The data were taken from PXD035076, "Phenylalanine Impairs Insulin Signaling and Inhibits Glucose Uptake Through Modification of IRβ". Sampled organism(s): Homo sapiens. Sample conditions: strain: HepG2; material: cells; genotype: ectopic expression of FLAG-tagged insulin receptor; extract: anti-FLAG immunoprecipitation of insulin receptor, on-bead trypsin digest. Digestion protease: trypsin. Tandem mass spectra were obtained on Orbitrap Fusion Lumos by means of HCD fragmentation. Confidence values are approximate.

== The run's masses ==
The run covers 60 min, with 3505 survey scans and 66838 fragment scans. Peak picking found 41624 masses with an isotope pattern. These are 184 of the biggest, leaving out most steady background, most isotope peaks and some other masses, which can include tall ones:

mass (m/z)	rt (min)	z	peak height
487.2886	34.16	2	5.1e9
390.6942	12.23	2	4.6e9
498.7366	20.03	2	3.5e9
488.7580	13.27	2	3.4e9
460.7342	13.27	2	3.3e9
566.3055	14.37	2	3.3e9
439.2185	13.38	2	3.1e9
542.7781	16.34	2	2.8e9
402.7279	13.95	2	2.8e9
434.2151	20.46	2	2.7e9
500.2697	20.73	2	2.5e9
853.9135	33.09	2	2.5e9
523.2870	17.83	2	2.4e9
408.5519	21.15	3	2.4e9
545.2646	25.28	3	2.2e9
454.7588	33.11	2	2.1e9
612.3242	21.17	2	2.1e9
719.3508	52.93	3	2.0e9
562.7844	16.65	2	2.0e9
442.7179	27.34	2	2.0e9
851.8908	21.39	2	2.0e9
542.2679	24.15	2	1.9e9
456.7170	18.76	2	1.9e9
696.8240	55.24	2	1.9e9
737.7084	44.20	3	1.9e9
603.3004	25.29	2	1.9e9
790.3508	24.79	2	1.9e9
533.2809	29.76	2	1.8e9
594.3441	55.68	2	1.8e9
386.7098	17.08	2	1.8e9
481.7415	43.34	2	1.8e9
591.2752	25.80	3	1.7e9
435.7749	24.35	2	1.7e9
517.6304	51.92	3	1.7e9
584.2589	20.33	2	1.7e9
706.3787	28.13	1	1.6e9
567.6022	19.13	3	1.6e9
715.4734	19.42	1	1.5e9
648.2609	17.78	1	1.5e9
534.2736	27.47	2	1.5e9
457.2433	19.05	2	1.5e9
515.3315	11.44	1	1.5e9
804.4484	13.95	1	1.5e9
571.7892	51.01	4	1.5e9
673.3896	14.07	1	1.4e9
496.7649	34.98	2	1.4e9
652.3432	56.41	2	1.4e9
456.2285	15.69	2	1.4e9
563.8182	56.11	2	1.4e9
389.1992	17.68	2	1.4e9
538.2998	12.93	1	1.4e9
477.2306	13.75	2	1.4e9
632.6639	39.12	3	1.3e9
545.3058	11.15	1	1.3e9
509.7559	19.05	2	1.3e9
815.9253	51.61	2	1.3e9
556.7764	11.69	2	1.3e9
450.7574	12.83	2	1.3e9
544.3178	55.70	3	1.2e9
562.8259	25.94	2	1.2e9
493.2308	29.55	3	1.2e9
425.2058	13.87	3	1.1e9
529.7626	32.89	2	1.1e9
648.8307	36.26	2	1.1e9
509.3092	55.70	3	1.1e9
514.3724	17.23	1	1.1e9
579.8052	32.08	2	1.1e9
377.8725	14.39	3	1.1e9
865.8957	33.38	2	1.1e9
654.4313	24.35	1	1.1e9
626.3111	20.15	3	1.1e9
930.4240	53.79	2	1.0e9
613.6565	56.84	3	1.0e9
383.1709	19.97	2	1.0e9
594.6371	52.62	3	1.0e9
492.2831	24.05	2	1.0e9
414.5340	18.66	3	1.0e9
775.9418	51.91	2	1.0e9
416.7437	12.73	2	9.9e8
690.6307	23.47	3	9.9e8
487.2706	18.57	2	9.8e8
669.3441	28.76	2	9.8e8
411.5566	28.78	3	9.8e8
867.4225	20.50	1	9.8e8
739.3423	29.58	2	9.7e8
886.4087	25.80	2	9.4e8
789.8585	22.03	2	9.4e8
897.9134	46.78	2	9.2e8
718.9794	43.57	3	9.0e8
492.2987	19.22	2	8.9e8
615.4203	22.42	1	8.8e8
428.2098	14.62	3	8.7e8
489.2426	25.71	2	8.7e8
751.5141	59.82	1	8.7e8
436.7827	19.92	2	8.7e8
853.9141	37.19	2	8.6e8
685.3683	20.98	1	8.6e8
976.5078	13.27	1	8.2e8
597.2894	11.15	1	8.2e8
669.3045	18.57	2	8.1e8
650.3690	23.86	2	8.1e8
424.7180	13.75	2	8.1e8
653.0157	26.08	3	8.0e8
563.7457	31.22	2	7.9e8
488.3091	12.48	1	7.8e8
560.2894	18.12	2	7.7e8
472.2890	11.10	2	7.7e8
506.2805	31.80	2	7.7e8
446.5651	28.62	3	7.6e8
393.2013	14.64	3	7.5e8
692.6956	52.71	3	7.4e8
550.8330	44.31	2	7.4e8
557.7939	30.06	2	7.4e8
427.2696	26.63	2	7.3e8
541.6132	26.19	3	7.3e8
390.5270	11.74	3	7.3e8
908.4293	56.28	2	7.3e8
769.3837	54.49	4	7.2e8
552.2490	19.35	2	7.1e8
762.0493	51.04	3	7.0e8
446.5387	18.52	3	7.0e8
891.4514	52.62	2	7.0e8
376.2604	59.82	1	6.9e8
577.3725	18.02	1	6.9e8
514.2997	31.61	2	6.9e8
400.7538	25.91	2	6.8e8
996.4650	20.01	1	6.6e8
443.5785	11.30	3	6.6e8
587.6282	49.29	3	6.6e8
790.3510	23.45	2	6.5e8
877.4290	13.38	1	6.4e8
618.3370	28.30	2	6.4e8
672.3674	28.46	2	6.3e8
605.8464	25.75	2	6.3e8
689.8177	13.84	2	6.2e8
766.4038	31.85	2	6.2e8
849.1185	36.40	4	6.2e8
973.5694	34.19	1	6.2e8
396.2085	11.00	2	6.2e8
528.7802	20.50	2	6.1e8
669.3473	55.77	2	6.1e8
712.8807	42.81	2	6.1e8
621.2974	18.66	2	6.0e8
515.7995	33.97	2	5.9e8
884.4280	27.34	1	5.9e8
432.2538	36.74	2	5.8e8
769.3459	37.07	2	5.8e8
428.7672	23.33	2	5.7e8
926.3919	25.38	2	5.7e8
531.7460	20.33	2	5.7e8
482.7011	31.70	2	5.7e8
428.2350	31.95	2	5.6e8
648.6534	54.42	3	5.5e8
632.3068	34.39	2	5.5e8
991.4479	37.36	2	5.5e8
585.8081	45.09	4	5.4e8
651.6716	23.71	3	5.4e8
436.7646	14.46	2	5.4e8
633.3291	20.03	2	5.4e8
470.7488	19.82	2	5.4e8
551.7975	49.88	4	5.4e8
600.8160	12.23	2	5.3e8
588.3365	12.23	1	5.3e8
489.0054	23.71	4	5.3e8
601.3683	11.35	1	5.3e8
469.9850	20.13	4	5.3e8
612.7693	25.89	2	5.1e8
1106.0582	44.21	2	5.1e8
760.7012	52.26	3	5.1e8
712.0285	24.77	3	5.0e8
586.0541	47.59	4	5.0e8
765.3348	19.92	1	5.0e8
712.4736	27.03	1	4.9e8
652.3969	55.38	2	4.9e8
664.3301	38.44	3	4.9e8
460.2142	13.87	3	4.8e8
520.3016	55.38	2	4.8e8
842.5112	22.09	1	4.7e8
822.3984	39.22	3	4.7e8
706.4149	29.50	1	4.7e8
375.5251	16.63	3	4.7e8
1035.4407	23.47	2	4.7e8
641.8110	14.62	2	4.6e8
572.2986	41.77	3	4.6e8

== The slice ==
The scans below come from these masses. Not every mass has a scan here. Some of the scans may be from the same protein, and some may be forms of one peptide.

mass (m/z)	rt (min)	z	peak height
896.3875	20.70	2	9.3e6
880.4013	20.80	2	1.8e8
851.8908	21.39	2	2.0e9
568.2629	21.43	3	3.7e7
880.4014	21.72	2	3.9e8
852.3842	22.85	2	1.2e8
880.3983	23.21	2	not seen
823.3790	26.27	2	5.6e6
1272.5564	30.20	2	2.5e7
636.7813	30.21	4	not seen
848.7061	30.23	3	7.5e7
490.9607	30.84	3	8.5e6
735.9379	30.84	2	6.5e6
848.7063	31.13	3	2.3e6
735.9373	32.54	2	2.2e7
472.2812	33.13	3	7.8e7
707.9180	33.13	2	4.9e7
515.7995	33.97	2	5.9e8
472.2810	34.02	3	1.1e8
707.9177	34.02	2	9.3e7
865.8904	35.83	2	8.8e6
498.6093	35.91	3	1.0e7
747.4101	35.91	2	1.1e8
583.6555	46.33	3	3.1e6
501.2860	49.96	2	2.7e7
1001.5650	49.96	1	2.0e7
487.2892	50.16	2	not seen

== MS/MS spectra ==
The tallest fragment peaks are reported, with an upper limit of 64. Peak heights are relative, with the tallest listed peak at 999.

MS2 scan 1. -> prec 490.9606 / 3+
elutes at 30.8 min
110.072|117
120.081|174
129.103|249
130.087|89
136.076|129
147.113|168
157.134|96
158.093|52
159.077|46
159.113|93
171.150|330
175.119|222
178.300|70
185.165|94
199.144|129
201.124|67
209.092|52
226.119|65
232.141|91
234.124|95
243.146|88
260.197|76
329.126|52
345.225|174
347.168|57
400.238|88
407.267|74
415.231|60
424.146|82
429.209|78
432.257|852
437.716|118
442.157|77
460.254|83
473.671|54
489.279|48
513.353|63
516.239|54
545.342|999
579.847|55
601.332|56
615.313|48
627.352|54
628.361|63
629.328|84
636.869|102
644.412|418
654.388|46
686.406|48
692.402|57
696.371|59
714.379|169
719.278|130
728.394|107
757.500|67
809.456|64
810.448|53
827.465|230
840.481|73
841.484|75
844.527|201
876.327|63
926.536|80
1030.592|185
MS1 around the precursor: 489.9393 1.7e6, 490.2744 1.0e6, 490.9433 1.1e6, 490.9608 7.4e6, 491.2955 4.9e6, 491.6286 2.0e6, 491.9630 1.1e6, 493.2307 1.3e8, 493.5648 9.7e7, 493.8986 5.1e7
Ions assigned: [(175.12, "y1"), (345.23, "y3"), (432.26, "y4"), (545.34, "y5"), (644.41, "y6"), (757.50, "y7"), (844.53, "y8"), (1030.59, "y9"), (579.85, "y10^2+"), (636.87, "y11^2+"), (686.41, "y12^2+"), (199.14, "b2"), (627.35, "b5"), (714.38, "b6"), (827.47, "b7"), (926.54, "b8"), (158.09, "y1-NH3"), (415.23, "y4-NH3"), (628.36, "y11-NH3^2+"), (696.37, "b6-H2O"), (809.46, "b7-H2O"), (171.15, "a2"), (201.12, "SL internal"), (243.15, "NK internal"), (429.21, "NKE(cam) internal"), (516.24, "NKE(cam)S internal")]
Suggested sequence: VVNKE(cam)SLVISGLR
How sure: 85%
Also possible: nothing close

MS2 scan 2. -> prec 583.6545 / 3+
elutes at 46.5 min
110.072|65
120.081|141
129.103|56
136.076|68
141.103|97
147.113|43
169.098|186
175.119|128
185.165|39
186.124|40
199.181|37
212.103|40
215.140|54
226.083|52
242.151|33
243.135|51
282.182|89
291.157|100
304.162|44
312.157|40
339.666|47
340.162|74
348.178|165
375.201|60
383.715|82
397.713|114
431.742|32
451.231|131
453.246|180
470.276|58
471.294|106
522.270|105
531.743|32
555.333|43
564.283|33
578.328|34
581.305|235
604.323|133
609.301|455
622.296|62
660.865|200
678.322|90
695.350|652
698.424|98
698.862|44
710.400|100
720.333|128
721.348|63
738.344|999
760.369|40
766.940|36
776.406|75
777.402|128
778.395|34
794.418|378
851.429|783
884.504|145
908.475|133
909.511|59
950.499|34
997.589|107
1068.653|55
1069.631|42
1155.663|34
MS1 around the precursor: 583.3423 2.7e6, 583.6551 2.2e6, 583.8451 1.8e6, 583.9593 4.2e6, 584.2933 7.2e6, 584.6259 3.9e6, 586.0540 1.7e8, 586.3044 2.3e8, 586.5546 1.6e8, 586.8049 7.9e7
Ions assigned: [(175.12, "y1"), (950.50, "y7"), (604.32, "y10^2+"), (660.87, "y11^2+"), (710.40, "y12^2+"), (766.94, "y13^2+"), (312.16, "b3-H2O"), (110.07, "H immonium"), (120.08, "F immonium"), (136.08, "Y immonium")]
Suggested sequence: ESLVISGLR(me)HFTGYR
How sure: 35%
Also possible: nothing close

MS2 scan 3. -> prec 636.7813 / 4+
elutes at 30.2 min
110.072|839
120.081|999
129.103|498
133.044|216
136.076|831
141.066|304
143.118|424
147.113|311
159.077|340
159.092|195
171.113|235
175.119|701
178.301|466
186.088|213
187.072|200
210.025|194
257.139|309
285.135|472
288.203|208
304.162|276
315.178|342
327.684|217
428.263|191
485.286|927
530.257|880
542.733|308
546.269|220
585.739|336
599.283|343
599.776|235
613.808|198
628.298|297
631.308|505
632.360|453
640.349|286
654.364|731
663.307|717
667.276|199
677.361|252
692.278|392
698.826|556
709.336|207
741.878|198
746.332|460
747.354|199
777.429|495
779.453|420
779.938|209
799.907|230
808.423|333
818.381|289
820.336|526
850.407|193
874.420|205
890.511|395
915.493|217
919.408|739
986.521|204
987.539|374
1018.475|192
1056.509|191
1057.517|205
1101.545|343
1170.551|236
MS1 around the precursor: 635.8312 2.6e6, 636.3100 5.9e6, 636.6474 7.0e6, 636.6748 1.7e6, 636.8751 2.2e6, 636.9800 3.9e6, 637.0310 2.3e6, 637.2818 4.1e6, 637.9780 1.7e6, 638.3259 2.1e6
Ions assigned: [(175.12, "y1"), (304.16, "y2"), (530.26, "y4"), (631.31, "y5"), (746.33, "y6"), (285.14, "b2"), (542.73, "b8^2+"), (599.28, "b9^2+"), (663.31, "b10^2+"), (698.83, "b11^2+"), (257.14, "a2"), (110.07, "H immonium"), (120.08, "F immonium"), (133.04, "C(cam) immonium"), (136.08, "Y immonium")]
Suggested sequence: HFTGY(ph)RIELQAC(cam)NQDTPEER
How sure: 95%
Also possible: nothing close

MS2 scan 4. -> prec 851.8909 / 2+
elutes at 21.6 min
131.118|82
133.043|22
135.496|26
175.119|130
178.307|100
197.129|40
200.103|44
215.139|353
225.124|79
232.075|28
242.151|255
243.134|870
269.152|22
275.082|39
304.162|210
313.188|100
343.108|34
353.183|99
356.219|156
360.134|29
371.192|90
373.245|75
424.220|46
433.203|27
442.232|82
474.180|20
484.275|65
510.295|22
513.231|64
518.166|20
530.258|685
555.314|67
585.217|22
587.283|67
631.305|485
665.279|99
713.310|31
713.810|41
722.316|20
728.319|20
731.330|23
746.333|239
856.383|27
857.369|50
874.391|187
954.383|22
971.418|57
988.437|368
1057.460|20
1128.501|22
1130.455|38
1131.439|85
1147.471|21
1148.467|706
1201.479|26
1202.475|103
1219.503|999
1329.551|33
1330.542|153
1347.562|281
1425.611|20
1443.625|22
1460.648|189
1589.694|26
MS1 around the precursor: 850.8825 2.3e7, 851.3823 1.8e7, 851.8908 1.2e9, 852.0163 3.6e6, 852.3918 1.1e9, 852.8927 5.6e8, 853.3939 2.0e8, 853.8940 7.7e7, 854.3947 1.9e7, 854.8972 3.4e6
Against scan 3, this peptide measures about 841.33 Da lighter. Shared peaks include scan 3's y1, y2, y4, y5 and y6.
Ions assigned: [(175.12, "y1"), (304.16, "y2"), (433.20, "y3"), (530.26, "y4"), (631.31, "y5"), (746.33, "y6"), (874.39, "y7"), (988.44, "y8"), (1148.47, "y9"), (1219.50, "y10"), (1347.56, "y11"), (1460.65, "y12"), (1589.69, "y13"), (243.13, "b2"), (356.22, "b3"), (484.28, "b4"), (555.31, "b5"), (513.23, "y4-NH3"), (728.32, "y6-H2O"), (856.38, "y7-H2O"), (857.37, "y7-NH3"), (1130.46, "y9-H2O"), (1131.44, "y9-NH3"), (1202.48, "y10-NH3"), (1329.55, "y11-H2O"), (1330.54, "y11-NH3"), (665.28, "y11-H2O^2+"), (1443.63, "y12-NH3"), (722.32, "y12-NH3^2+"), (225.12, "b2-H2O"), (215.14, "a2"), (200.10, "QA internal"), (232.08, "AC(cam) internal"), (242.15, "LQ internal"), (275.08, "C(cam)N internal"), (313.19, "LQA internal"), (353.18, "ELQ-H2O internal"), (360.13, "QAC(cam) internal"), (371.19, "ELQ internal"), (442.23, "ELQA internal"), (474.18, "QAC(cam)N internal"), (518.17, "C(cam)NQD internal"), (133.04, "C(cam) immonium")]
Suggested sequence: IELQAC(cam)NQDTPEER
How sure: 99%
Also possible: nothing close

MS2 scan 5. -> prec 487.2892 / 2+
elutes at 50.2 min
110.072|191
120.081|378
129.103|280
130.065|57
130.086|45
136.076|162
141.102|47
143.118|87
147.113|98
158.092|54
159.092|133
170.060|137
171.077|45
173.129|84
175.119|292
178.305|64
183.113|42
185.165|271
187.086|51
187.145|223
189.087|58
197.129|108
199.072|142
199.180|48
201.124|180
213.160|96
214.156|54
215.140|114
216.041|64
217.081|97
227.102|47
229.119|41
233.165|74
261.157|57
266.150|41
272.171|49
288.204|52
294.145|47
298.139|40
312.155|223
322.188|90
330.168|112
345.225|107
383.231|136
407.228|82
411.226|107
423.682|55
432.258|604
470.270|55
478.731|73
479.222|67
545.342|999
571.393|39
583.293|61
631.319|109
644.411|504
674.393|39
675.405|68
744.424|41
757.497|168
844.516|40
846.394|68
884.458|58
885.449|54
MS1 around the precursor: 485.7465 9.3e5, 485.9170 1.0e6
Relative to scan 1, the neutral mass is about 497.30 Da lighter. Shared peaks include that scan's y1, y3, y4, y5, y6 and y7. Moved by the same mass: that scan's b6 to 217.08 (b2 here), b7 to 330.17 (b3 here).
Ions assigned: [(175.12, "y1"), (288.20, "y2"), (345.23, "y3"), (432.26, "y4"), (545.34, "y5"), (644.41, "y6"), (757.50, "y7"), (217.08, "b2"), (330.17, "b3"), (158.09, "y1-NH3"), (199.07, "b2-H2O"), (312.16, "b3-H2O"), (411.23, "b4-H2O"), (189.09, "a2"), (173.13, "SL-CO internal"), (183.11, "SL-H2O internal"), (185.17, "LV-CO internal"), (201.12, "SL internal"), (213.16, "LV internal")]
Suggested sequence: ESLVISGLR
How sure: 99%
Also possible: nothing close

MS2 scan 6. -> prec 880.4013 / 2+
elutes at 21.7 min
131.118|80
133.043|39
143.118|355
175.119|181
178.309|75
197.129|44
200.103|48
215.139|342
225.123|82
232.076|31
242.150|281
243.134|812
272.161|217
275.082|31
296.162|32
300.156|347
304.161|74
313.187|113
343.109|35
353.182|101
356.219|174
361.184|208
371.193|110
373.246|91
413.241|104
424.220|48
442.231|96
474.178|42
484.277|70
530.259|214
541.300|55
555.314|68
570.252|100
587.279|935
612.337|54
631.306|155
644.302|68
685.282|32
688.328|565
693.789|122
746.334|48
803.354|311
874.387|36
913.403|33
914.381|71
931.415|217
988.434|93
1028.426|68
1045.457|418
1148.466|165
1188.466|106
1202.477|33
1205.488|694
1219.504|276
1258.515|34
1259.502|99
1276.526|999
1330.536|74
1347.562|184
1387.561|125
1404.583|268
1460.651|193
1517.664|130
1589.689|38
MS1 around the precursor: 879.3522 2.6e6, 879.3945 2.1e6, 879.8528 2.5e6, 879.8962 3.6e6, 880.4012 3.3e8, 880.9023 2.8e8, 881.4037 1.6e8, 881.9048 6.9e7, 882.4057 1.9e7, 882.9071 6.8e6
Ions assigned: [(175.12, "y1"), (304.16, "y2"), (587.28, "y4"), (688.33, "y5"), (803.35, "y6"), (931.42, "y7"), (1045.46, "y8"), (1205.49, "y9"), (1276.53, "y10"), (1404.58, "y11"), (1517.66, "y12"), (243.13, "b2"), (356.22, "b3"), (484.28, "b4"), (555.31, "b5"), (570.25, "y4-NH3"), (913.40, "y7-H2O"), (914.38, "y7-NH3"), (1028.43, "y8-NH3"), (1188.47, "y9-NH3"), (1258.52, "y10-H2O"), (1259.50, "y10-NH3"), (1387.56, "y11-NH3"), (693.79, "y11-H2O^2+"), (225.12, "b2-H2O"), (215.14, "a2"), (200.10, "QA internal"), (232.08, "AC(cam) internal"), (242.15, "LQ internal"), (275.08, "C(cam)N internal"), (313.19, "LQA internal"), (353.18, "ELQ-H2O internal"), (371.19, "ELQ internal"), (442.23, "ELQA internal"), (474.18, "QAC(cam)N internal"), (133.04, "C(cam) immonium")]
Suggested sequence: IELQAC(cam)NQDTPE(cam)ER
How sure: 35%
Also possible: IELQAC(cam)NQDTPEE(cam)R - 35%
The doubt is over which residue is modified.

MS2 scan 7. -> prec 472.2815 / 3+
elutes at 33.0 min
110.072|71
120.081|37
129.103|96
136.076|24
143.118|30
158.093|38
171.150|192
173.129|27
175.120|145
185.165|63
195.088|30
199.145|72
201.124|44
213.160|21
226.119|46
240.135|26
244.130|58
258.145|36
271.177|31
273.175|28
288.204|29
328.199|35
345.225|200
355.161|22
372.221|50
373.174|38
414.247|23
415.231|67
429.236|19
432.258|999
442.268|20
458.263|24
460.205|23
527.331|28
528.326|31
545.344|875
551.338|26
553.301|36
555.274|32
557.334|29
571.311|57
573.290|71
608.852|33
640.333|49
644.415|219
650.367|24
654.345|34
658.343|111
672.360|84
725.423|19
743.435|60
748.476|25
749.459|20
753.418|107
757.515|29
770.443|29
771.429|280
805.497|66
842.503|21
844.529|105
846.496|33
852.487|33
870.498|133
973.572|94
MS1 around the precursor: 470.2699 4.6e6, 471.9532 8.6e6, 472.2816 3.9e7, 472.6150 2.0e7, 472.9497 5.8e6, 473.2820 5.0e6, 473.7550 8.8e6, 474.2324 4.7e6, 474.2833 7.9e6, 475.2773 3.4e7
Compared with scan 1, this peptide measures about 56.04 Da lighter. The peaks in common include that scan's b2, y1, y3, y4, y5, y6 and y8. Moved by the same mass, divided by the ion's charge: scan 1's b5 to 571.31, b6 to 658.34, b7 to 771.43, b8 to 870.50, y11^2+ to 608.85.
Ions assigned: [(175.12, "y1"), (288.20, "y2"), (345.23, "y3"), (432.26, "y4"), (545.34, "y5"), (273.18, "y5^2+"), (644.42, "y6"), (844.53, "y8"), (973.57, "y9"), (551.34, "y10^2+"), (608.85, "y11^2+"), (199.15, "b2"), (442.27, "b4"), (571.31, "b5"), (658.34, "b6"), (771.43, "b7"), (870.50, "b8"), (158.09, "y1-NH3"), (271.18, "y2-NH3"), (328.20, "y3-NH3"), (414.25, "y4-H2O"), (415.23, "y4-NH3"), (527.33, "y5-H2O"), (553.30, "b5-H2O"), (640.33, "b6-H2O"), (753.42, "b7-H2O"), (852.49, "b8-H2O"), (171.15, "a2"), (743.44, "a7"), (842.50, "a8"), (173.13, "SL-CO internal"), (185.17, "LV-CO internal"), (201.12, "SL internal"), (213.16, "LV internal"), (240.14, "KE-H2O internal"), (244.13, "N(deam)K internal"), (258.15, "KE internal"), (355.16, "N(deam)KE-H2O internal"), (373.17, "N(deam)KE internal"), (429.24, "ESLV internal"), (458.26, "KESL internal"), (460.21, "N(deam)KES internal")]
Suggested sequence: VVN(deam)KESLVISGLR
How sure: 99%
Also possible: nothing close

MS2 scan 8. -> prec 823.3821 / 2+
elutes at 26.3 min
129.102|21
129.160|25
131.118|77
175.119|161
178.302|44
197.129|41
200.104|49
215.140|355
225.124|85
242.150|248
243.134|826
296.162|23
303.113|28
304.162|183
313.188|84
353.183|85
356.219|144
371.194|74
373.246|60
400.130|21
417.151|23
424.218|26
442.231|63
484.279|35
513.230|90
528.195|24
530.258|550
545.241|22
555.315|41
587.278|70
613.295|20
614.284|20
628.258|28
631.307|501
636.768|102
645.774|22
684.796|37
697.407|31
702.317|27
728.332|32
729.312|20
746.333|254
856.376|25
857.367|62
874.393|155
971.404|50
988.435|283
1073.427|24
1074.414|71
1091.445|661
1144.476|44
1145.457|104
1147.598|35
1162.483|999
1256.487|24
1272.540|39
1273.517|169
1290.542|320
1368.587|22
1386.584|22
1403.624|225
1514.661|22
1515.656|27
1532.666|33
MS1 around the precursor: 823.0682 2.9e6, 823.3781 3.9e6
Against scan 4, the neutral mass is about 57.02 Da lighter. The peaks in common include that scan's b5, y1, y2, y4, y5, y6, y7 and y8. Moved by the same mass: scan 4's y9 to 1091.45, y10 to 1162.48, y11 to 1290.54, y12 to 1403.62, y13 to 1532.67.
Ions assigned: [(175.12, "y1"), (304.16, "y2"), (530.26, "y4"), (631.31, "y5"), (746.33, "y6"), (874.39, "y7"), (988.44, "y8"), (1091.45, "y9"), (1162.48, "y10"), (1290.54, "y11"), (645.77, "y11^2+"), (1403.62, "y12"), (702.32, "y12^2+"), (1532.67, "y13"), (243.13, "b2"), (356.22, "b3"), (484.28, "b4"), (555.32, "b5"), (513.23, "y4-NH3"), (613.30, "y5-H2O"), (614.28, "y5-NH3"), (729.31, "y6-NH3"), (856.38, "y7-H2O"), (857.37, "y7-NH3"), (971.40, "y8-NH3"), (1073.43, "y9-H2O"), (1074.41, "y9-NH3"), (1144.48, "y10-H2O"), (1145.46, "y10-NH3"), (1272.54, "y11-H2O"), (1273.52, "y11-NH3"), (636.77, "y11-H2O^2+"), (1514.66, "y13-H2O"), (225.12, "b2-H2O"), (215.14, "a2"), (200.10, "QA internal"), (242.15, "LQ internal"), (303.11, "QAC internal"), (313.19, "LQA internal"), (353.18, "ELQ-H2O internal"), (371.19, "ELQ internal"), (442.23, "ELQA internal"), (1515.66, "y13-H2O M+1")]
Suggested sequence: IELQACNQDTPEER
How sure: 99%
Also possible: nothing close

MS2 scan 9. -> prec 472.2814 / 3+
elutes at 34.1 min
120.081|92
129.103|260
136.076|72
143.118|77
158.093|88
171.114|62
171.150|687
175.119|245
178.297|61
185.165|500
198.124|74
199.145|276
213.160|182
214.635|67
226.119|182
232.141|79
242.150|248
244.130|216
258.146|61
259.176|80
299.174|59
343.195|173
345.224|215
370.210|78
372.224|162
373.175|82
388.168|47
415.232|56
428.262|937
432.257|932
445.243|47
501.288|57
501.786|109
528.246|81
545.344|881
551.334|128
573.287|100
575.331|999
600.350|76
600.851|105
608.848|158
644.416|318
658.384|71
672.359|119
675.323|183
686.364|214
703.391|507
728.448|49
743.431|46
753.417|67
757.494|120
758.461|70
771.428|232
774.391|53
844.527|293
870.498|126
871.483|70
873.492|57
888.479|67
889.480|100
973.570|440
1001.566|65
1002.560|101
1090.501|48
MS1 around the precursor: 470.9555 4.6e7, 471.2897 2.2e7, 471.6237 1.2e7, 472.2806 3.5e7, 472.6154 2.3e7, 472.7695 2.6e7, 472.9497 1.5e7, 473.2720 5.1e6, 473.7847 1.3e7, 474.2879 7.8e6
Same precursor as scan 7. Recurring here: that scan's y3, y4, y5, y6, y8, y9, y10^2+ and y11^2+.
Ions assigned: [(175.12, "y1"), (345.22, "y3"), (432.26, "y4"), (545.34, "y5"), (644.42, "y6"), (757.49, "y7"), (844.53, "y8"), (973.57, "y9"), (551.33, "y10^2+"), (608.85, "y11^2+"), (658.38, "y12^2+"), (199.15, "b2"), (771.43, "b7"), (870.50, "b8"), (158.09, "y1-NH3"), (415.23, "y4-NH3"), (753.42, "b7-H2O"), (171.15, "a2"), (743.43, "a7"), (143.12, "GL-CO internal"), (171.11, "GL internal"), (185.17, "LV-CO internal"), (213.16, "LV internal"), (244.13, "N(deam)K internal"), (258.15, "KE internal"), (373.18, "N(deam)KE internal")]
Suggested sequence: VVN(deam)KESLVISGLR
How sure: 99%
Also possible: nothing close

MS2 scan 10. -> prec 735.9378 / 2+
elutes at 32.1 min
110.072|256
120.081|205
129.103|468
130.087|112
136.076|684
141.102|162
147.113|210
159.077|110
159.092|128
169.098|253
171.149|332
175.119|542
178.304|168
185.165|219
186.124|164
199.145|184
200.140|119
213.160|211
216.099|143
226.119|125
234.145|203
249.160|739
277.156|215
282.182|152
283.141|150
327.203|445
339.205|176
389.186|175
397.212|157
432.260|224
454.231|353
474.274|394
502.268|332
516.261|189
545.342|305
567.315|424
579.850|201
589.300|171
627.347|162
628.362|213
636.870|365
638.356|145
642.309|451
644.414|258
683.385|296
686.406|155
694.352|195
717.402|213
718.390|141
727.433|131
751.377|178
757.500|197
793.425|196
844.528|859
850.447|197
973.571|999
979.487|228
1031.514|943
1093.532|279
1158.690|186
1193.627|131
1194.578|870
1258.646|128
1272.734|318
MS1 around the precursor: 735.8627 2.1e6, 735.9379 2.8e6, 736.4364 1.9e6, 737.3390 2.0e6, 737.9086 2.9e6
The same neutral mass as scan 1, in a different charge state. A modification may sit on another residue here, which would move the fragments between the two sites. Shared peaks include that scan's y4, y5, y6, y7, y8, y10^2+, y11^2+ and y12^2+.
Ions assigned: [(175.12, "y1"), (432.26, "y4"), (545.34, "y5"), (644.41, "y6"), (757.50, "y7"), (844.53, "y8"), (973.57, "y9"), (1158.69, "y10"), (579.85, "y10^2+"), (1272.73, "y11"), (636.87, "y11^2+"), (686.41, "y12^2+"), (199.15, "b2"), (627.35, "b5"), (628.36, "y11-NH3^2+"), (171.15, "a2"), (727.43, "precursor-NH3^2+")]
Suggested sequence: VVNK(cam)ESLVISGLR
How sure: 90%
Also possible: nothing close

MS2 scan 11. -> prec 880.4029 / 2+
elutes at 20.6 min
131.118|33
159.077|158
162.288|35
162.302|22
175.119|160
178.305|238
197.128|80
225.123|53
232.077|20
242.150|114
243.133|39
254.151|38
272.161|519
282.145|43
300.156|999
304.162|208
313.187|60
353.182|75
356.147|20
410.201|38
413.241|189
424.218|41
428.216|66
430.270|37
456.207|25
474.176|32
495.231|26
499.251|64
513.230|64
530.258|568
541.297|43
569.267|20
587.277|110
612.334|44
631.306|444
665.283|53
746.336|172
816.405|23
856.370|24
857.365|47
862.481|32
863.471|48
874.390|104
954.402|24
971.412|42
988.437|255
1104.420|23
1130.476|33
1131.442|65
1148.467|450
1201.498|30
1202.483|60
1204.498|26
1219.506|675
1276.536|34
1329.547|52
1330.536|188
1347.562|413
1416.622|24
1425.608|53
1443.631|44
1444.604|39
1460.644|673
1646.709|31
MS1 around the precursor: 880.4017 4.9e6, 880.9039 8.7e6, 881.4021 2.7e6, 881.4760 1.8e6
Compared with scan 4, the neutral mass is about 57.02 Da heavier. Recurring here: scan 4's y5, y6, y7, y8, y9, y10, y11 and y12. Shifted by that mass: scan 4's b2 to 300.16, b3 to 413.24, b4 to 541.30, b5 to 612.33, y13 to 1646.71.
Ions assigned: [(175.12, "y1"), (304.16, "y2"), (530.26, "y4"), (631.31, "y5"), (746.34, "y6"), (874.39, "y7"), (988.44, "y8"), (1148.47, "y9"), (1219.51, "y10"), (1347.56, "y11"), (1460.64, "y12"), (1646.71, "y13"), (300.16, "b2"), (413.24, "b3"), (541.30, "b4"), (612.33, "b5"), (513.23, "y4-NH3"), (857.37, "y7-NH3"), (971.41, "y8-NH3"), (1131.44, "y9-NH3"), (1201.50, "y10-H2O"), (1202.48, "y10-NH3"), (1329.55, "y11-H2O"), (1330.54, "y11-NH3"), (665.28, "y11-H2O^2+"), (1443.63, "y12-NH3"), (282.15, "b2-H2O"), (272.16, "a2"), (232.08, "AC(cam) internal"), (242.15, "LQ internal"), (313.19, "LQA internal"), (356.15, "PEE internal"), (410.20, "E(cam)LQ-H2O internal"), (428.22, "E(cam)LQ internal"), (474.18, "QAC(cam)N internal"), (499.25, "E(cam)LQA internal")]
Suggested sequence: IE(cam)LQAC(cam)NQDTPEER
How sure: 80%
Also possible: (cam)-IELQAC(cam)NQDTPEER - 5%
The doubt is over which residue is modified.

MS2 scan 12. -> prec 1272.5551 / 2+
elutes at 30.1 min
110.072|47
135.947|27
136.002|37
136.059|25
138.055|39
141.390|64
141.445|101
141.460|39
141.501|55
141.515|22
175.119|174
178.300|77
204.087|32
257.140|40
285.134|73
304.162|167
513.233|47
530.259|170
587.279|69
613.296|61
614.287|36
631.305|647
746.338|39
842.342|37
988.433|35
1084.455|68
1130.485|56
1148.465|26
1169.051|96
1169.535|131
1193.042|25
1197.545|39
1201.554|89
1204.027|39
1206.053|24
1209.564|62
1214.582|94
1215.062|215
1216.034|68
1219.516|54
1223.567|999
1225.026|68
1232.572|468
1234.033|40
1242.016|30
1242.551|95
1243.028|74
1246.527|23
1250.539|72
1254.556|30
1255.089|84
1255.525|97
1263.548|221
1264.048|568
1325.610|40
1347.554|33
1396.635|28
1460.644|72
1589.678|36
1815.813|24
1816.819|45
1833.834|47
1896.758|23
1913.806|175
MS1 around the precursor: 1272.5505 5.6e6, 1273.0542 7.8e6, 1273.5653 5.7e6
Same neutral mass as scan 3, at another charge and at about the same time. Shared peaks include that scan's b2, y1, y2, y4, y5 and y6.
Ions assigned: [(175.12, "y1"), (304.16, "y2"), (530.26, "y4"), (631.31, "y5"), (746.34, "y6"), (988.43, "y8"), (1148.47, "y9"), (1219.52, "y10"), (1347.55, "y11"), (1460.64, "y12"), (1589.68, "y13"), (1130.49, "y18^2+"), (1204.03, "y19^2+"), (285.13, "b2"), (842.34, "b6"), (1084.46, "b8"), (1197.55, "b9"), (1325.61, "b10"), (1396.64, "b11"), (1913.81, "b15"), (513.23, "y4-NH3"), (613.30, "y5-H2O"), (614.29, "y5-NH3"), (1896.76, "b15-NH3"), (257.14, "a2"), (1223.57, "precursor-H3PO4^2+"), (1263.55, "precursor-H2O^2+"), (1264.05, "precursor-NH3^2+"), (110.07, "H immonium")]
Suggested sequence: HFTGY(ph)RIELQAC(cam)NQDTPEER
How sure: 95%
Also possible: nothing close

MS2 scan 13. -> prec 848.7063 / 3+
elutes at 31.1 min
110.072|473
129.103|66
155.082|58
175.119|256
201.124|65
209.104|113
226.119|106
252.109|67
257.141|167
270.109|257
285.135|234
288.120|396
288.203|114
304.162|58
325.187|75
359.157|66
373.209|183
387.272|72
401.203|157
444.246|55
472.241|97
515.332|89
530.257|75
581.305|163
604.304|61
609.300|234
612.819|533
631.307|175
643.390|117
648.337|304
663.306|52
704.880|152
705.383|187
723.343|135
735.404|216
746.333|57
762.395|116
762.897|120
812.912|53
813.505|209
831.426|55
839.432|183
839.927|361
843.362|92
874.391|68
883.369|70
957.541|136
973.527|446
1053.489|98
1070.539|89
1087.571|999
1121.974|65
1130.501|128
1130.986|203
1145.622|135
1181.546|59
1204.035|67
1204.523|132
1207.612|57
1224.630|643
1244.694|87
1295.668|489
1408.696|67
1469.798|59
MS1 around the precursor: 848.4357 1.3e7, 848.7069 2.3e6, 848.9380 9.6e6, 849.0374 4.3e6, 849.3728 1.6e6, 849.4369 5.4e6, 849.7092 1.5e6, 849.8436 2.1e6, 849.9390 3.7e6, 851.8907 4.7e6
The same neutral mass as scan 3, in a different charge state. Shared peaks include scan 3's b2, b10^2+, y1, y2, y4, y5 and y6.
Ions assigned: [(175.12, "y1"), (304.16, "y2"), (530.26, "y4"), (631.31, "y5"), (746.33, "y6"), (874.39, "y7"), (1204.04, "y19^2+"), (285.14, "b2"), (663.31, "b10^2+"), (1121.97, "y18-NH3^2+"), (257.14, "a2"), (110.07, "H immonium")]
Suggested sequence: HFTGY(ph)RIELQAC(cam)NQDTPEER
How sure: 85%
Also possible: nothing close

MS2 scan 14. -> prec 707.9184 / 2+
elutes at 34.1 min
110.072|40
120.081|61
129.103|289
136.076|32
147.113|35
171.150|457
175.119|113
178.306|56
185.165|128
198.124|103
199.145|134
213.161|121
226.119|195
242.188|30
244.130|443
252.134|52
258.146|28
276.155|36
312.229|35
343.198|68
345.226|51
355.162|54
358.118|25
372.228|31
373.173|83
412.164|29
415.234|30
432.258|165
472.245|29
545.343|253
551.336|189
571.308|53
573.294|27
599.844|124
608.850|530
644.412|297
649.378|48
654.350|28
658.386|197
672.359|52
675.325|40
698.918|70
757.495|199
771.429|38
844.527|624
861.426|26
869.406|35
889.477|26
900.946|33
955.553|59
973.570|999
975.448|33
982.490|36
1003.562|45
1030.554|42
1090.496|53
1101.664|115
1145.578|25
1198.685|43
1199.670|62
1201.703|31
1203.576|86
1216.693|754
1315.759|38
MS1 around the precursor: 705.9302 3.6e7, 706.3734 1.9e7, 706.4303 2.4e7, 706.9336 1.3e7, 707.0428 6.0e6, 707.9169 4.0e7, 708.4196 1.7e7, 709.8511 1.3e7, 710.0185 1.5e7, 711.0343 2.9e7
The same neutral mass as scan 9, at another charge and at about the same time. The peaks in common include scan 9's y5, y6, y7, y8, y9, y10^2+, y11^2+ and y12^2+.
Ions assigned: [(175.12, "y1"), (345.23, "y3"), (432.26, "y4"), (545.34, "y5"), (644.41, "y6"), (757.50, "y7"), (844.53, "y8"), (973.57, "y9"), (1101.66, "y10"), (551.34, "y10^2+"), (1216.69, "y11"), (608.85, "y11^2+"), (1315.76, "y12"), (658.39, "y12^2+"), (199.15, "b2"), (571.31, "b5"), (771.43, "b7"), (415.23, "y4-NH3"), (955.55, "y9-H2O"), (1198.69, "y11-H2O"), (1199.67, "y11-NH3"), (599.84, "y11-H2O^2+"), (649.38, "y12-H2O^2+"), (171.15, "a2"), (698.92, "precursor-H2O^2+"), (185.17, "LV-CO internal"), (213.16, "LV internal"), (244.13, "N(deam)K internal"), (258.15, "KE internal"), (343.20, "VN(deam)K internal"), (355.16, "N(deam)KE-H2O internal"), (373.17, "N(deam)KE internal"), (472.25, "VN(deam)KE internal")]
Suggested sequence: VVN(deam)KESLVISGLR
How sure: 99%
Also possible: nothing close

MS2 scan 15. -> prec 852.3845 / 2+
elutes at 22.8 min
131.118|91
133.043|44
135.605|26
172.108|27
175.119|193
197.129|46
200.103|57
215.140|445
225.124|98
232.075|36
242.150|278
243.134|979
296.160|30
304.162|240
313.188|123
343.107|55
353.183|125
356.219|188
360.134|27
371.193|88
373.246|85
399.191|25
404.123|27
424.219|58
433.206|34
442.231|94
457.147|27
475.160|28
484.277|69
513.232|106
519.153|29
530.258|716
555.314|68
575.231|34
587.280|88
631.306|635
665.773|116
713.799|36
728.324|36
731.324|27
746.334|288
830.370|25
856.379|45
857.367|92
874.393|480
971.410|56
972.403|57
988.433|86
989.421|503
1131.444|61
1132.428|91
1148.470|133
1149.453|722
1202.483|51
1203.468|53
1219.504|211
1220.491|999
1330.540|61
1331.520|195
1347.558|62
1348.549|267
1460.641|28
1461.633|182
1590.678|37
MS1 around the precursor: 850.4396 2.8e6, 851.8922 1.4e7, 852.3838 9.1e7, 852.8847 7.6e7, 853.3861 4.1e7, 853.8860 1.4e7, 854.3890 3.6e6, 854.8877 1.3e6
Relative to scan 4, the neutral mass is about 0.99 Da heavier. Shared peaks include that scan's b5, y1, y2, y3, y4, y5, y6 and y7. Moved by the same mass: scan 4's y8 to 989.42, y9 to 1149.45, y10 to 1220.49, y11 to 1348.55, y12 to 1461.63.
Ions assigned: [(175.12, "y1"), (304.16, "y2"), (433.21, "y3"), (530.26, "y4"), (631.31, "y5"), (746.33, "y6"), (874.39, "y7"), (989.42, "y8"), (1149.45, "y9"), (575.23, "y9^2+"), (1220.49, "y10"), (1348.55, "y11"), (1461.63, "y12"), (731.32, "y12^2+"), (1590.68, "y13"), (243.13, "b2"), (356.22, "b3"), (484.28, "b4"), (555.31, "b5"), (830.37, "b7"), (513.23, "y4-NH3"), (728.32, "y6-H2O"), (856.38, "y7-H2O"), (857.37, "y7-NH3"), (971.41, "y8-H2O"), (1131.44, "y9-H2O"), (1132.43, "y9-NH3"), (1202.48, "y10-H2O"), (1203.47, "y10-NH3"), (1330.54, "y11-H2O"), (1331.52, "y11-NH3"), (665.77, "y11-H2O^2+"), (225.12, "b2-H2O"), (215.14, "a2"), (172.11, "QA-CO internal"), (200.10, "QA internal"), (232.08, "AC(cam) internal"), (242.15, "LQ internal"), (313.19, "LQA internal"), (353.18, "ELQ-H2O internal"), (360.13, "QAC(cam) internal"), (371.19, "ELQ internal"), (404.12, "C(cam)N(deam)Q internal"), (442.23, "ELQA internal"), (475.16, "QAC(cam)N(deam) internal"), (519.15, "C(cam)N(deam)QD internal"), (133.04, "C(cam) immonium")]
Suggested sequence: IELQAC(cam)N(deam)QDTPEER
How sure: 99%
Also possible: nothing close

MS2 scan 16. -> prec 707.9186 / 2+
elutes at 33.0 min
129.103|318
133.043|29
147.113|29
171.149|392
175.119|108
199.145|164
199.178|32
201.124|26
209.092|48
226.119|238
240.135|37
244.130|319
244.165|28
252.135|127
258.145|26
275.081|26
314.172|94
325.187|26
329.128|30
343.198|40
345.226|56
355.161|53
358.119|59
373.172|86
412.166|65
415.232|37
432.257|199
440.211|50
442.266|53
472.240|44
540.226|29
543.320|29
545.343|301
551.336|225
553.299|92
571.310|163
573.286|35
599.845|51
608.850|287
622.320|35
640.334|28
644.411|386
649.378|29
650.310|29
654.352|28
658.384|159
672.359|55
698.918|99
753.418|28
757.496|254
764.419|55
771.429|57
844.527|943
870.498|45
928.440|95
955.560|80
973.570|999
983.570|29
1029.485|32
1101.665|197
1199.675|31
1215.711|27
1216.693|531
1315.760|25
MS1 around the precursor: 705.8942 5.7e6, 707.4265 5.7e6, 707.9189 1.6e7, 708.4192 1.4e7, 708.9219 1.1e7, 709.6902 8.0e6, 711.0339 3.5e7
Same neutral mass as scan 7, in a different charge state and at about the same time. Shared peaks include that scan's y3, y4, y5, y6, y8, y9, y10^2+ and y11^2+.
Ions assigned: [(175.12, "y1"), (345.23, "y3"), (432.26, "y4"), (545.34, "y5"), (644.41, "y6"), (757.50, "y7"), (844.53, "y8"), (973.57, "y9"), (1101.67, "y10"), (551.34, "y10^2+"), (1216.69, "y11"), (608.85, "y11^2+"), (1315.76, "y12"), (658.38, "y12^2+"), (199.15, "b2"), (314.17, "b3"), (442.27, "b4"), (571.31, "b5"), (771.43, "b7"), (870.50, "b8"), (415.23, "y4-NH3"), (955.56, "y9-H2O"), (1199.68, "y11-NH3"), (599.85, "y11-H2O^2+"), (649.38, "y12-H2O^2+"), (553.30, "b5-H2O"), (640.33, "b6-H2O"), (753.42, "b7-H2O"), (171.15, "a2"), (698.92, "precursor-H2O^2+"), (201.12, "SL internal"), (240.14, "KE-H2O internal"), (244.13, "N(deam)K internal"), (258.15, "KE internal"), (343.20, "VN(deam)K internal"), (355.16, "N(deam)KE-H2O internal"), (373.17, "N(deam)KE internal"), (472.24, "VN(deam)KE internal")]
Suggested sequence: VVN(deam)KESLVISGLR
How sure: 99%
Also possible: nothing close

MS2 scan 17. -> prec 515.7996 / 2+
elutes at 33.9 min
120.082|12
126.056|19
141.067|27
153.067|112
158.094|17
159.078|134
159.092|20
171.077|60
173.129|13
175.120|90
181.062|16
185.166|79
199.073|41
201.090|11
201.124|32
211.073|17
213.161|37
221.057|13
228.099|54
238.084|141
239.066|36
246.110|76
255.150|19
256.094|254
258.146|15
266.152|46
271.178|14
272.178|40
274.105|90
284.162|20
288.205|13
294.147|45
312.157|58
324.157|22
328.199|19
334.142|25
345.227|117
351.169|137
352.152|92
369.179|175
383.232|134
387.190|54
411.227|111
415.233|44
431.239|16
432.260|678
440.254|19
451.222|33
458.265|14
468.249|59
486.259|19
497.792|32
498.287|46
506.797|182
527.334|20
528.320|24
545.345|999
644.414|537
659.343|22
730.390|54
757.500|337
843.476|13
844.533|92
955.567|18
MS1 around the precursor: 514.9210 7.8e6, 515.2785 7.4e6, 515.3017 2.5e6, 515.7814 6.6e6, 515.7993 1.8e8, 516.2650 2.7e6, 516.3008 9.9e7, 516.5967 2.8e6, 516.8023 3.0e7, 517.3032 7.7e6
Compared with scan 5, this peptide measures about 57.02 Da heavier. Recurring here: that scan's y1, y2, y3, y4, y5, y6 and y7. Moved by the same mass: that scan's b2 to 274.11, b3 to 387.19.
Ions assigned: [(175.12, "y1"), (288.21, "y2"), (345.23, "y3"), (432.26, "y4"), (545.35, "y5"), (644.41, "y6"), (757.50, "y7"), (844.53, "y8"), (274.11, "b2"), (387.19, "b3"), (486.26, "b4"), (158.09, "y1-NH3"), (271.18, "y2-NH3"), (328.20, "y3-NH3"), (415.23, "y4-NH3"), (527.33, "y5-H2O"), (528.32, "y5-NH3"), (256.09, "b2-H2O"), (369.18, "b3-H2O"), (468.25, "b4-H2O"), (159.08, "a1"), (246.11, "a2"), (458.27, "a4"), (506.80, "precursor-H2O^2+"), (173.13, "SL-CO internal"), (185.17, "LV-CO internal"), (201.12, "SL internal"), (213.16, "LV internal"), (258.15, "ISG internal")]
Suggested sequence: (cam)-ESLVISGLR
How sure: 55%
Also possible: E(cam)SLVISGLR - 35%
The doubt is over which residue is modified.

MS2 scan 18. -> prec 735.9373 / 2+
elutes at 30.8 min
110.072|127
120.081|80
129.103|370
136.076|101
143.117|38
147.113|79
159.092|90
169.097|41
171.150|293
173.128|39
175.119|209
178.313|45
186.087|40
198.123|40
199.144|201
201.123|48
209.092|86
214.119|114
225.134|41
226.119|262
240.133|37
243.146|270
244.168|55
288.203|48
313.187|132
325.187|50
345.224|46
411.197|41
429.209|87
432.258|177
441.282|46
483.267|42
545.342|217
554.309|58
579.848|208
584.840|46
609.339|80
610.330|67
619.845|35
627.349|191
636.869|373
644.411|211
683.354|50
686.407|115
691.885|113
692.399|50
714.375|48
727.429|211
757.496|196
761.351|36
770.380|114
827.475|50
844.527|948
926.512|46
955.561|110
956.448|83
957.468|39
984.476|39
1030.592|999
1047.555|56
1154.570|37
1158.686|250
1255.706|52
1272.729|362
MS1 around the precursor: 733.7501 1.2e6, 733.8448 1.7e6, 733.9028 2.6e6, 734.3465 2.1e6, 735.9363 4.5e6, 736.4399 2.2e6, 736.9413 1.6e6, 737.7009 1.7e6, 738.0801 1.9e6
Same neutral mass as scan 1, at another charge and at about the same time. Shared peaks include scan 1's y5, y6, y7, y8, y9, y10^2+, y11^2+ and y12^2+.
Ions assigned: [(175.12, "y1"), (288.20, "y2"), (345.22, "y3"), (432.26, "y4"), (545.34, "y5"), (644.41, "y6"), (757.50, "y7"), (844.53, "y8"), (1030.59, "y9"), (1158.69, "y10"), (579.85, "y10^2+"), (1272.73, "y11"), (636.87, "y11^2+"), (686.41, "y12^2+"), (199.14, "b2"), (313.19, "b3"), (441.28, "b4"), (627.35, "b5"), (714.38, "b6"), (1255.71, "y11-NH3"), (609.34, "b5-H2O"), (171.15, "a2"), (727.43, "precursor-NH3^2+"), (173.13, "SL-CO internal"), (201.12, "SL internal"), (214.12, "VN internal"), (243.15, "NK internal"), (411.20, "NKE(cam)-H2O internal"), (429.21, "NKE(cam) internal")]
Suggested sequence: VVNKE(cam)SLVISGLR
How sure: 90%
Also possible: nothing close

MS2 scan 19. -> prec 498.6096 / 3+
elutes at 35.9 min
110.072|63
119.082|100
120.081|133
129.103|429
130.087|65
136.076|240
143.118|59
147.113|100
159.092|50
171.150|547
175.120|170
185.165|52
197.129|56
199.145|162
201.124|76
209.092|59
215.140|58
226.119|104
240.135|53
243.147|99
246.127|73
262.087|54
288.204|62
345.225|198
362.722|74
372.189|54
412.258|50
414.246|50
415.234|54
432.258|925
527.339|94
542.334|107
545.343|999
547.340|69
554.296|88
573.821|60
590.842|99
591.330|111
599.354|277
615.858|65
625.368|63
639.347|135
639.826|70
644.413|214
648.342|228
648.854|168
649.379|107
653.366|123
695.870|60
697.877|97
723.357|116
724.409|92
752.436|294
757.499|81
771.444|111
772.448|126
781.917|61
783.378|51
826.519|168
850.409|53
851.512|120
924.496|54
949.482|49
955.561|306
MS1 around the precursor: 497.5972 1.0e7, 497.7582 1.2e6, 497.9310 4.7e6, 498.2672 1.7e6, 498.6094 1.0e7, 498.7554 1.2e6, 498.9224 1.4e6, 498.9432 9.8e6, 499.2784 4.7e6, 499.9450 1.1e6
Relative to scan 10, the neutral mass is about 22.95 Da heavier. Shared peaks include that scan's b2, y1, y4, y5, y6 and y7. Moved by the same mass, divided by the ion's charge: that scan's y11^2+ to 648.34, y12^2+ to 697.88.
Ions assigned: [(175.12, "y1"), (288.20, "y2"), (345.23, "y3"), (432.26, "y4"), (545.34, "y5"), (644.41, "y6"), (757.50, "y7"), (924.50, "y8"), (648.34, "y11^2+"), (697.88, "y12^2+"), (199.15, "b2"), (850.41, "b7"), (949.48, "b8"), (414.25, "y4-H2O"), (415.23, "y4-NH3"), (826.52, "y8-H3PO4"), (955.56, "y9-H3PO4"), (542.33, "y10-H3PO4^2+"), (599.35, "y11-H3PO4^2+"), (639.83, "y11-NH3^2+"), (639.35, "b6-H3PO4"), (752.44, "b7-H3PO4"), (171.15, "a2"), (201.12, "IS internal"), (243.15, "NK internal"), (372.19, "NKE internal")]
Suggested sequence: VVNKES(ph)LVISGLR
How sure: 99%
Also possible: nothing close

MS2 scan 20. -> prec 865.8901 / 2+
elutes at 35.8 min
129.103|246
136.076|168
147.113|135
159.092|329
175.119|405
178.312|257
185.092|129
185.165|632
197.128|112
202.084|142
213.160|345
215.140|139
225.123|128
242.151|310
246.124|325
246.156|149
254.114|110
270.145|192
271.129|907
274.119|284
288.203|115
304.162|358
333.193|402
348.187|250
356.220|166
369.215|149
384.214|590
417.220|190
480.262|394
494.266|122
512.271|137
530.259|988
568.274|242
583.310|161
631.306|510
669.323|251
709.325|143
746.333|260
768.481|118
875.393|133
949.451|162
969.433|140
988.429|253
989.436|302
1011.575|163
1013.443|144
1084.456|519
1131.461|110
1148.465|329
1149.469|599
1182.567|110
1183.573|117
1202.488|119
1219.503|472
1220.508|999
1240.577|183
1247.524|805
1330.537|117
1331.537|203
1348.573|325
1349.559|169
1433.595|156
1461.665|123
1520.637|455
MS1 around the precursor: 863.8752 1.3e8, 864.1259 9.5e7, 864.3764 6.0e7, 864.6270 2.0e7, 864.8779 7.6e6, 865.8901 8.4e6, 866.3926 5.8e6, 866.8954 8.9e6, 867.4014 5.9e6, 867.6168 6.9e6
Against scan 4, the neutral mass is about 28.00 Da heavier. Shared peaks include that scan's y1, y2, y4, y5, y6, y8, y9 and y10. Moved by the same mass: that scan's b2 to 271.13, b3 to 384.21, b4 to 512.27, b5 to 583.31.
Ions assigned: [(175.12, "y1"), (304.16, "y2"), (530.26, "y4"), (631.31, "y5"), (746.33, "y6"), (988.43, "y8"), (1148.47, "y9"), (1219.50, "y10"), (271.13, "b2"), (384.21, "b3"), (512.27, "b4"), (583.31, "b5"), (1202.49, "y10-NH3"), (1330.54, "y11-NH3"), (494.27, "b4-H2O"), (356.22, "a3"), (989.44, "y8 M+1")]
Suggested sequence: (fo)-IELQAC(cam)NQDTPEER
How sure: 90%
Also possible: nothing close

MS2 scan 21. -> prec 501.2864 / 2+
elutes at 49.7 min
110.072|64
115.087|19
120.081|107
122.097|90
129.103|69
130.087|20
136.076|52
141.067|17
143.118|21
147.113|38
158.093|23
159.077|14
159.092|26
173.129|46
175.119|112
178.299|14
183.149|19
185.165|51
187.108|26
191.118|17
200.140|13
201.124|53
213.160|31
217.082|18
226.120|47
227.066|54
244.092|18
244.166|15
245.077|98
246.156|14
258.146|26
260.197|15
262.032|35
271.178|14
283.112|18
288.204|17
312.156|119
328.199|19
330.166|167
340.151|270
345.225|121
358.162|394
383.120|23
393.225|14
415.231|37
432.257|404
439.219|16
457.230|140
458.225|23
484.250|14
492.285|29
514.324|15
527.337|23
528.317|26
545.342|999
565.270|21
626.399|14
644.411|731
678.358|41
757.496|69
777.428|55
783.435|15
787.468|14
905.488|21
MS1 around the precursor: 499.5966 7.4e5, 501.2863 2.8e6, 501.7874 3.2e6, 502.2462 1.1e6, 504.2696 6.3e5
Compared with scan 5, this peptide measures about 27.99 Da heavier. Shared peaks include that scan's y1, y2, y3, y4, y5, y6 and y7. Shifted by that mass: scan 5's b2 to 245.08, b3 to 358.16.
Ions assigned: [(175.12, "y1"), (288.20, "y2"), (345.23, "y3"), (432.26, "y4"), (545.34, "y5"), (644.41, "y6"), (757.50, "y7"), (245.08, "b2"), (358.16, "b3"), (457.23, "b4"), (158.09, "y1-NH3"), (271.18, "y2-NH3"), (328.20, "y3-NH3"), (415.23, "y4-NH3"), (527.34, "y5-H2O"), (528.32, "y5-NH3"), (626.40, "y6-H2O"), (227.07, "b2-H2O"), (340.15, "b3-H2O"), (439.22, "b4-H2O"), (217.08, "a2"), (330.17, "a3"), (492.29, "precursor-H2O^2+"), (173.13, "SL-CO internal"), (185.17, "LV-CO internal"), (201.12, "SL internal"), (213.16, "LV internal"), (258.15, "ISG internal")]
Suggested sequence: (fo)-ESLVISGLR
How sure: 90%
Also possible: nothing close

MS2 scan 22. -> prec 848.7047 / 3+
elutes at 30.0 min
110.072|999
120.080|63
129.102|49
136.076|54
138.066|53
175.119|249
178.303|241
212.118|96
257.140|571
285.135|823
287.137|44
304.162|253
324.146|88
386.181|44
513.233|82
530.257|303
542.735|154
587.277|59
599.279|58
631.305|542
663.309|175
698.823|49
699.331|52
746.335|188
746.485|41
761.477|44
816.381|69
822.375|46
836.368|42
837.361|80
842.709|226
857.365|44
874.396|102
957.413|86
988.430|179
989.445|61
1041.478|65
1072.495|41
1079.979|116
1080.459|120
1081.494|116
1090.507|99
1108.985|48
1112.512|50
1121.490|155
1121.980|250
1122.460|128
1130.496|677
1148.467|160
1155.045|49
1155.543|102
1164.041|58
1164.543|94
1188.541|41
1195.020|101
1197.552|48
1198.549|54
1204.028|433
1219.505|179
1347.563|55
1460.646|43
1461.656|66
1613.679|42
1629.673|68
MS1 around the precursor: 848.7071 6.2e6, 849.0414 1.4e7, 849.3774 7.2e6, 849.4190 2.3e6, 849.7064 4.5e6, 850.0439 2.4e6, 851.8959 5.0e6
The same neutral mass as scan 12, in a different charge state and at about the same time. Recurring here: that scan's y6, y8, y9, y10, y11, y12, y18^2+ and y19^2+.
Ions assigned: [(175.12, "y1"), (304.16, "y2"), (530.26, "y4"), (631.31, "y5"), (746.34, "y6"), (874.40, "y7"), (988.43, "y8"), (1148.47, "y9"), (1219.51, "y10"), (1347.56, "y11"), (1460.65, "y12"), (1079.98, "y17^2+"), (1130.50, "y18^2+"), (1204.03, "y19^2+"), (285.14, "b2"), (386.18, "b3"), (542.74, "b8^2+"), (1197.55, "b9"), (599.28, "b9^2+"), (663.31, "b10^2+"), (698.82, "b11^2+"), (957.41, "b15^2+"), (287.14, "y2-NH3"), (513.23, "y4-NH3"), (857.37, "y7-NH3"), (1121.49, "y18-H2O^2+"), (1121.98, "y18-NH3^2+"), (1195.02, "y19-H2O^2+"), (257.14, "a2"), (842.71, "precursor-H2O^3+"), (110.07, "H immonium"), (120.08, "F immonium"), (136.08, "Y immonium"), (699.33, "b11^2+ M+1"), (1198.55, "b9 M+1"), (1461.66, "y12 M+1")]
Suggested sequence: HFTGY(ph)RIELQAC(cam)NQDTPEER
How sure: 98%
Also possible: nothing close

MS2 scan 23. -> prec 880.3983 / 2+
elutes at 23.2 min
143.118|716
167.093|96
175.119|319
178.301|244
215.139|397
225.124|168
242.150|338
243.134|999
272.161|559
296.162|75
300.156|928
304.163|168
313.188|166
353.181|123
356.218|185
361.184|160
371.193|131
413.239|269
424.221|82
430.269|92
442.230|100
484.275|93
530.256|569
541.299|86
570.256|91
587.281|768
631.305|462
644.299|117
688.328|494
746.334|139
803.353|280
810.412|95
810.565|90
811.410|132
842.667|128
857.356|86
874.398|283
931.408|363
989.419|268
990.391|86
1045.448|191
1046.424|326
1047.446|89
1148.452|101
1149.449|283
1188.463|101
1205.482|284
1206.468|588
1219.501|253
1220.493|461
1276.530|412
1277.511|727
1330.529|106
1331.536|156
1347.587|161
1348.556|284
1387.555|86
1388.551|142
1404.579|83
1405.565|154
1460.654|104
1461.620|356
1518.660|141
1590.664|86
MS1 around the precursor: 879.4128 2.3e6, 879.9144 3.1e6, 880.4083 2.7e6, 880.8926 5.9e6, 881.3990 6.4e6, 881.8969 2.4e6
Ions assigned: [(175.12, "y1"), (304.16, "y2"), (530.26, "y4"), (631.31, "y5"), (803.35, "y6"), (931.41, "y7"), (1045.45, "y8"), (1205.48, "y9"), (1276.53, "y10"), (1404.58, "y11"), (243.13, "b2"), (356.22, "b3"), (484.28, "b4"), (1188.46, "y9-NH3"), (1387.56, "y11-NH3"), (225.12, "b2-H2O"), (215.14, "a2"), (313.19, "LQA internal"), (353.18, "ELQ-H2O internal"), (371.19, "ELQ internal"), (442.23, "ELQA internal"), (1388.55, "y11-NH3 M+1")]
Suggested sequence: IELQAC(cam)NQD(cam)TPEER
How sure: 40%
Also possible: IELQAC(cam)NQDTPEE(cam)R - 15%; IELQAC(cam)NQDTPE(cam)ER - 15%
The doubt is over which residue is modified.

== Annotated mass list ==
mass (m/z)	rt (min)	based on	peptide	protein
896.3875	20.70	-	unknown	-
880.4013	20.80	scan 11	IE(cam)LQAC(cam)NQDTPEER (site uncertain)	INSR
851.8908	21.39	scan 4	IELQAC(cam)NQDTPEER	INSR
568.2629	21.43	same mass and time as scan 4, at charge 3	IELQAC(cam)NQDTPEER	INSR
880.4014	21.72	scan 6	IELQAC(cam)NQDTPE(cam)ER (only a guess)	INSR, if the peptide is right
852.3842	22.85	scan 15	IELQAC(cam)N(deam)QDTPEER	INSR
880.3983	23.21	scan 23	IELQAC(cam)NQD(cam)TPEER (only a guess)	INSR, if the peptide is right
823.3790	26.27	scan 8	IELQACNQDTPEER	INSR
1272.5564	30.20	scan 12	HFTGY(ph)RIELQAC(cam)NQDTPEER	INSR
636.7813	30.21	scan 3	HFTGY(ph)RIELQAC(cam)NQDTPEER	INSR
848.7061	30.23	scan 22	HFTGY(ph)RIELQAC(cam)NQDTPEER	INSR
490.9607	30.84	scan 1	VVNKE(cam)SLVISGLR	INSR
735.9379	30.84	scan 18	VVNKE(cam)SLVISGLR	INSR
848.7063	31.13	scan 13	HFTGY(ph)RIELQAC(cam)NQDTPEER	INSR
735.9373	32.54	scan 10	VVNK(cam)ESLVISGLR	INSR
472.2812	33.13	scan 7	VVN(deam)KESLVISGLR	INSR
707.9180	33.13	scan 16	VVN(deam)KESLVISGLR	INSR
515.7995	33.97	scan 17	(cam)-ESLVISGLR (site uncertain)	INSR
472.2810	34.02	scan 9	VVN(deam)KESLVISGLR	INSR
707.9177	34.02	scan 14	VVN(deam)KESLVISGLR	INSR
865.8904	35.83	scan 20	(fo)-IELQAC(cam)NQDTPEER	INSR
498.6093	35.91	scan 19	VVNKES(ph)LVISGLR	INSR
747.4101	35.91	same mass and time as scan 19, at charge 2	VVNKES(ph)LVISGLR	INSR
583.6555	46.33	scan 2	ESLVISGLR(me)HFTGYR (only a guess)	INSR, if the peptide is right
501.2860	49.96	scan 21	(fo)-ESLVISGLR	INSR
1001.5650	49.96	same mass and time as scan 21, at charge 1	(fo)-ESLVISGLR	INSR
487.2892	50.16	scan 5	ESLVISGLR	INSR

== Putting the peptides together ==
- Scans 1, 3, 4, 5, 7, 8, 9, 10, 11, 12, 13, 14, 15, 16, 17, 18, 19, 20, 21 and 22: 4 peptides of Insulin receptor (INSR, P06213). These scans cover residues 801-833 of its 1382 residues. Scans 2, 6 and 23 may belong here too.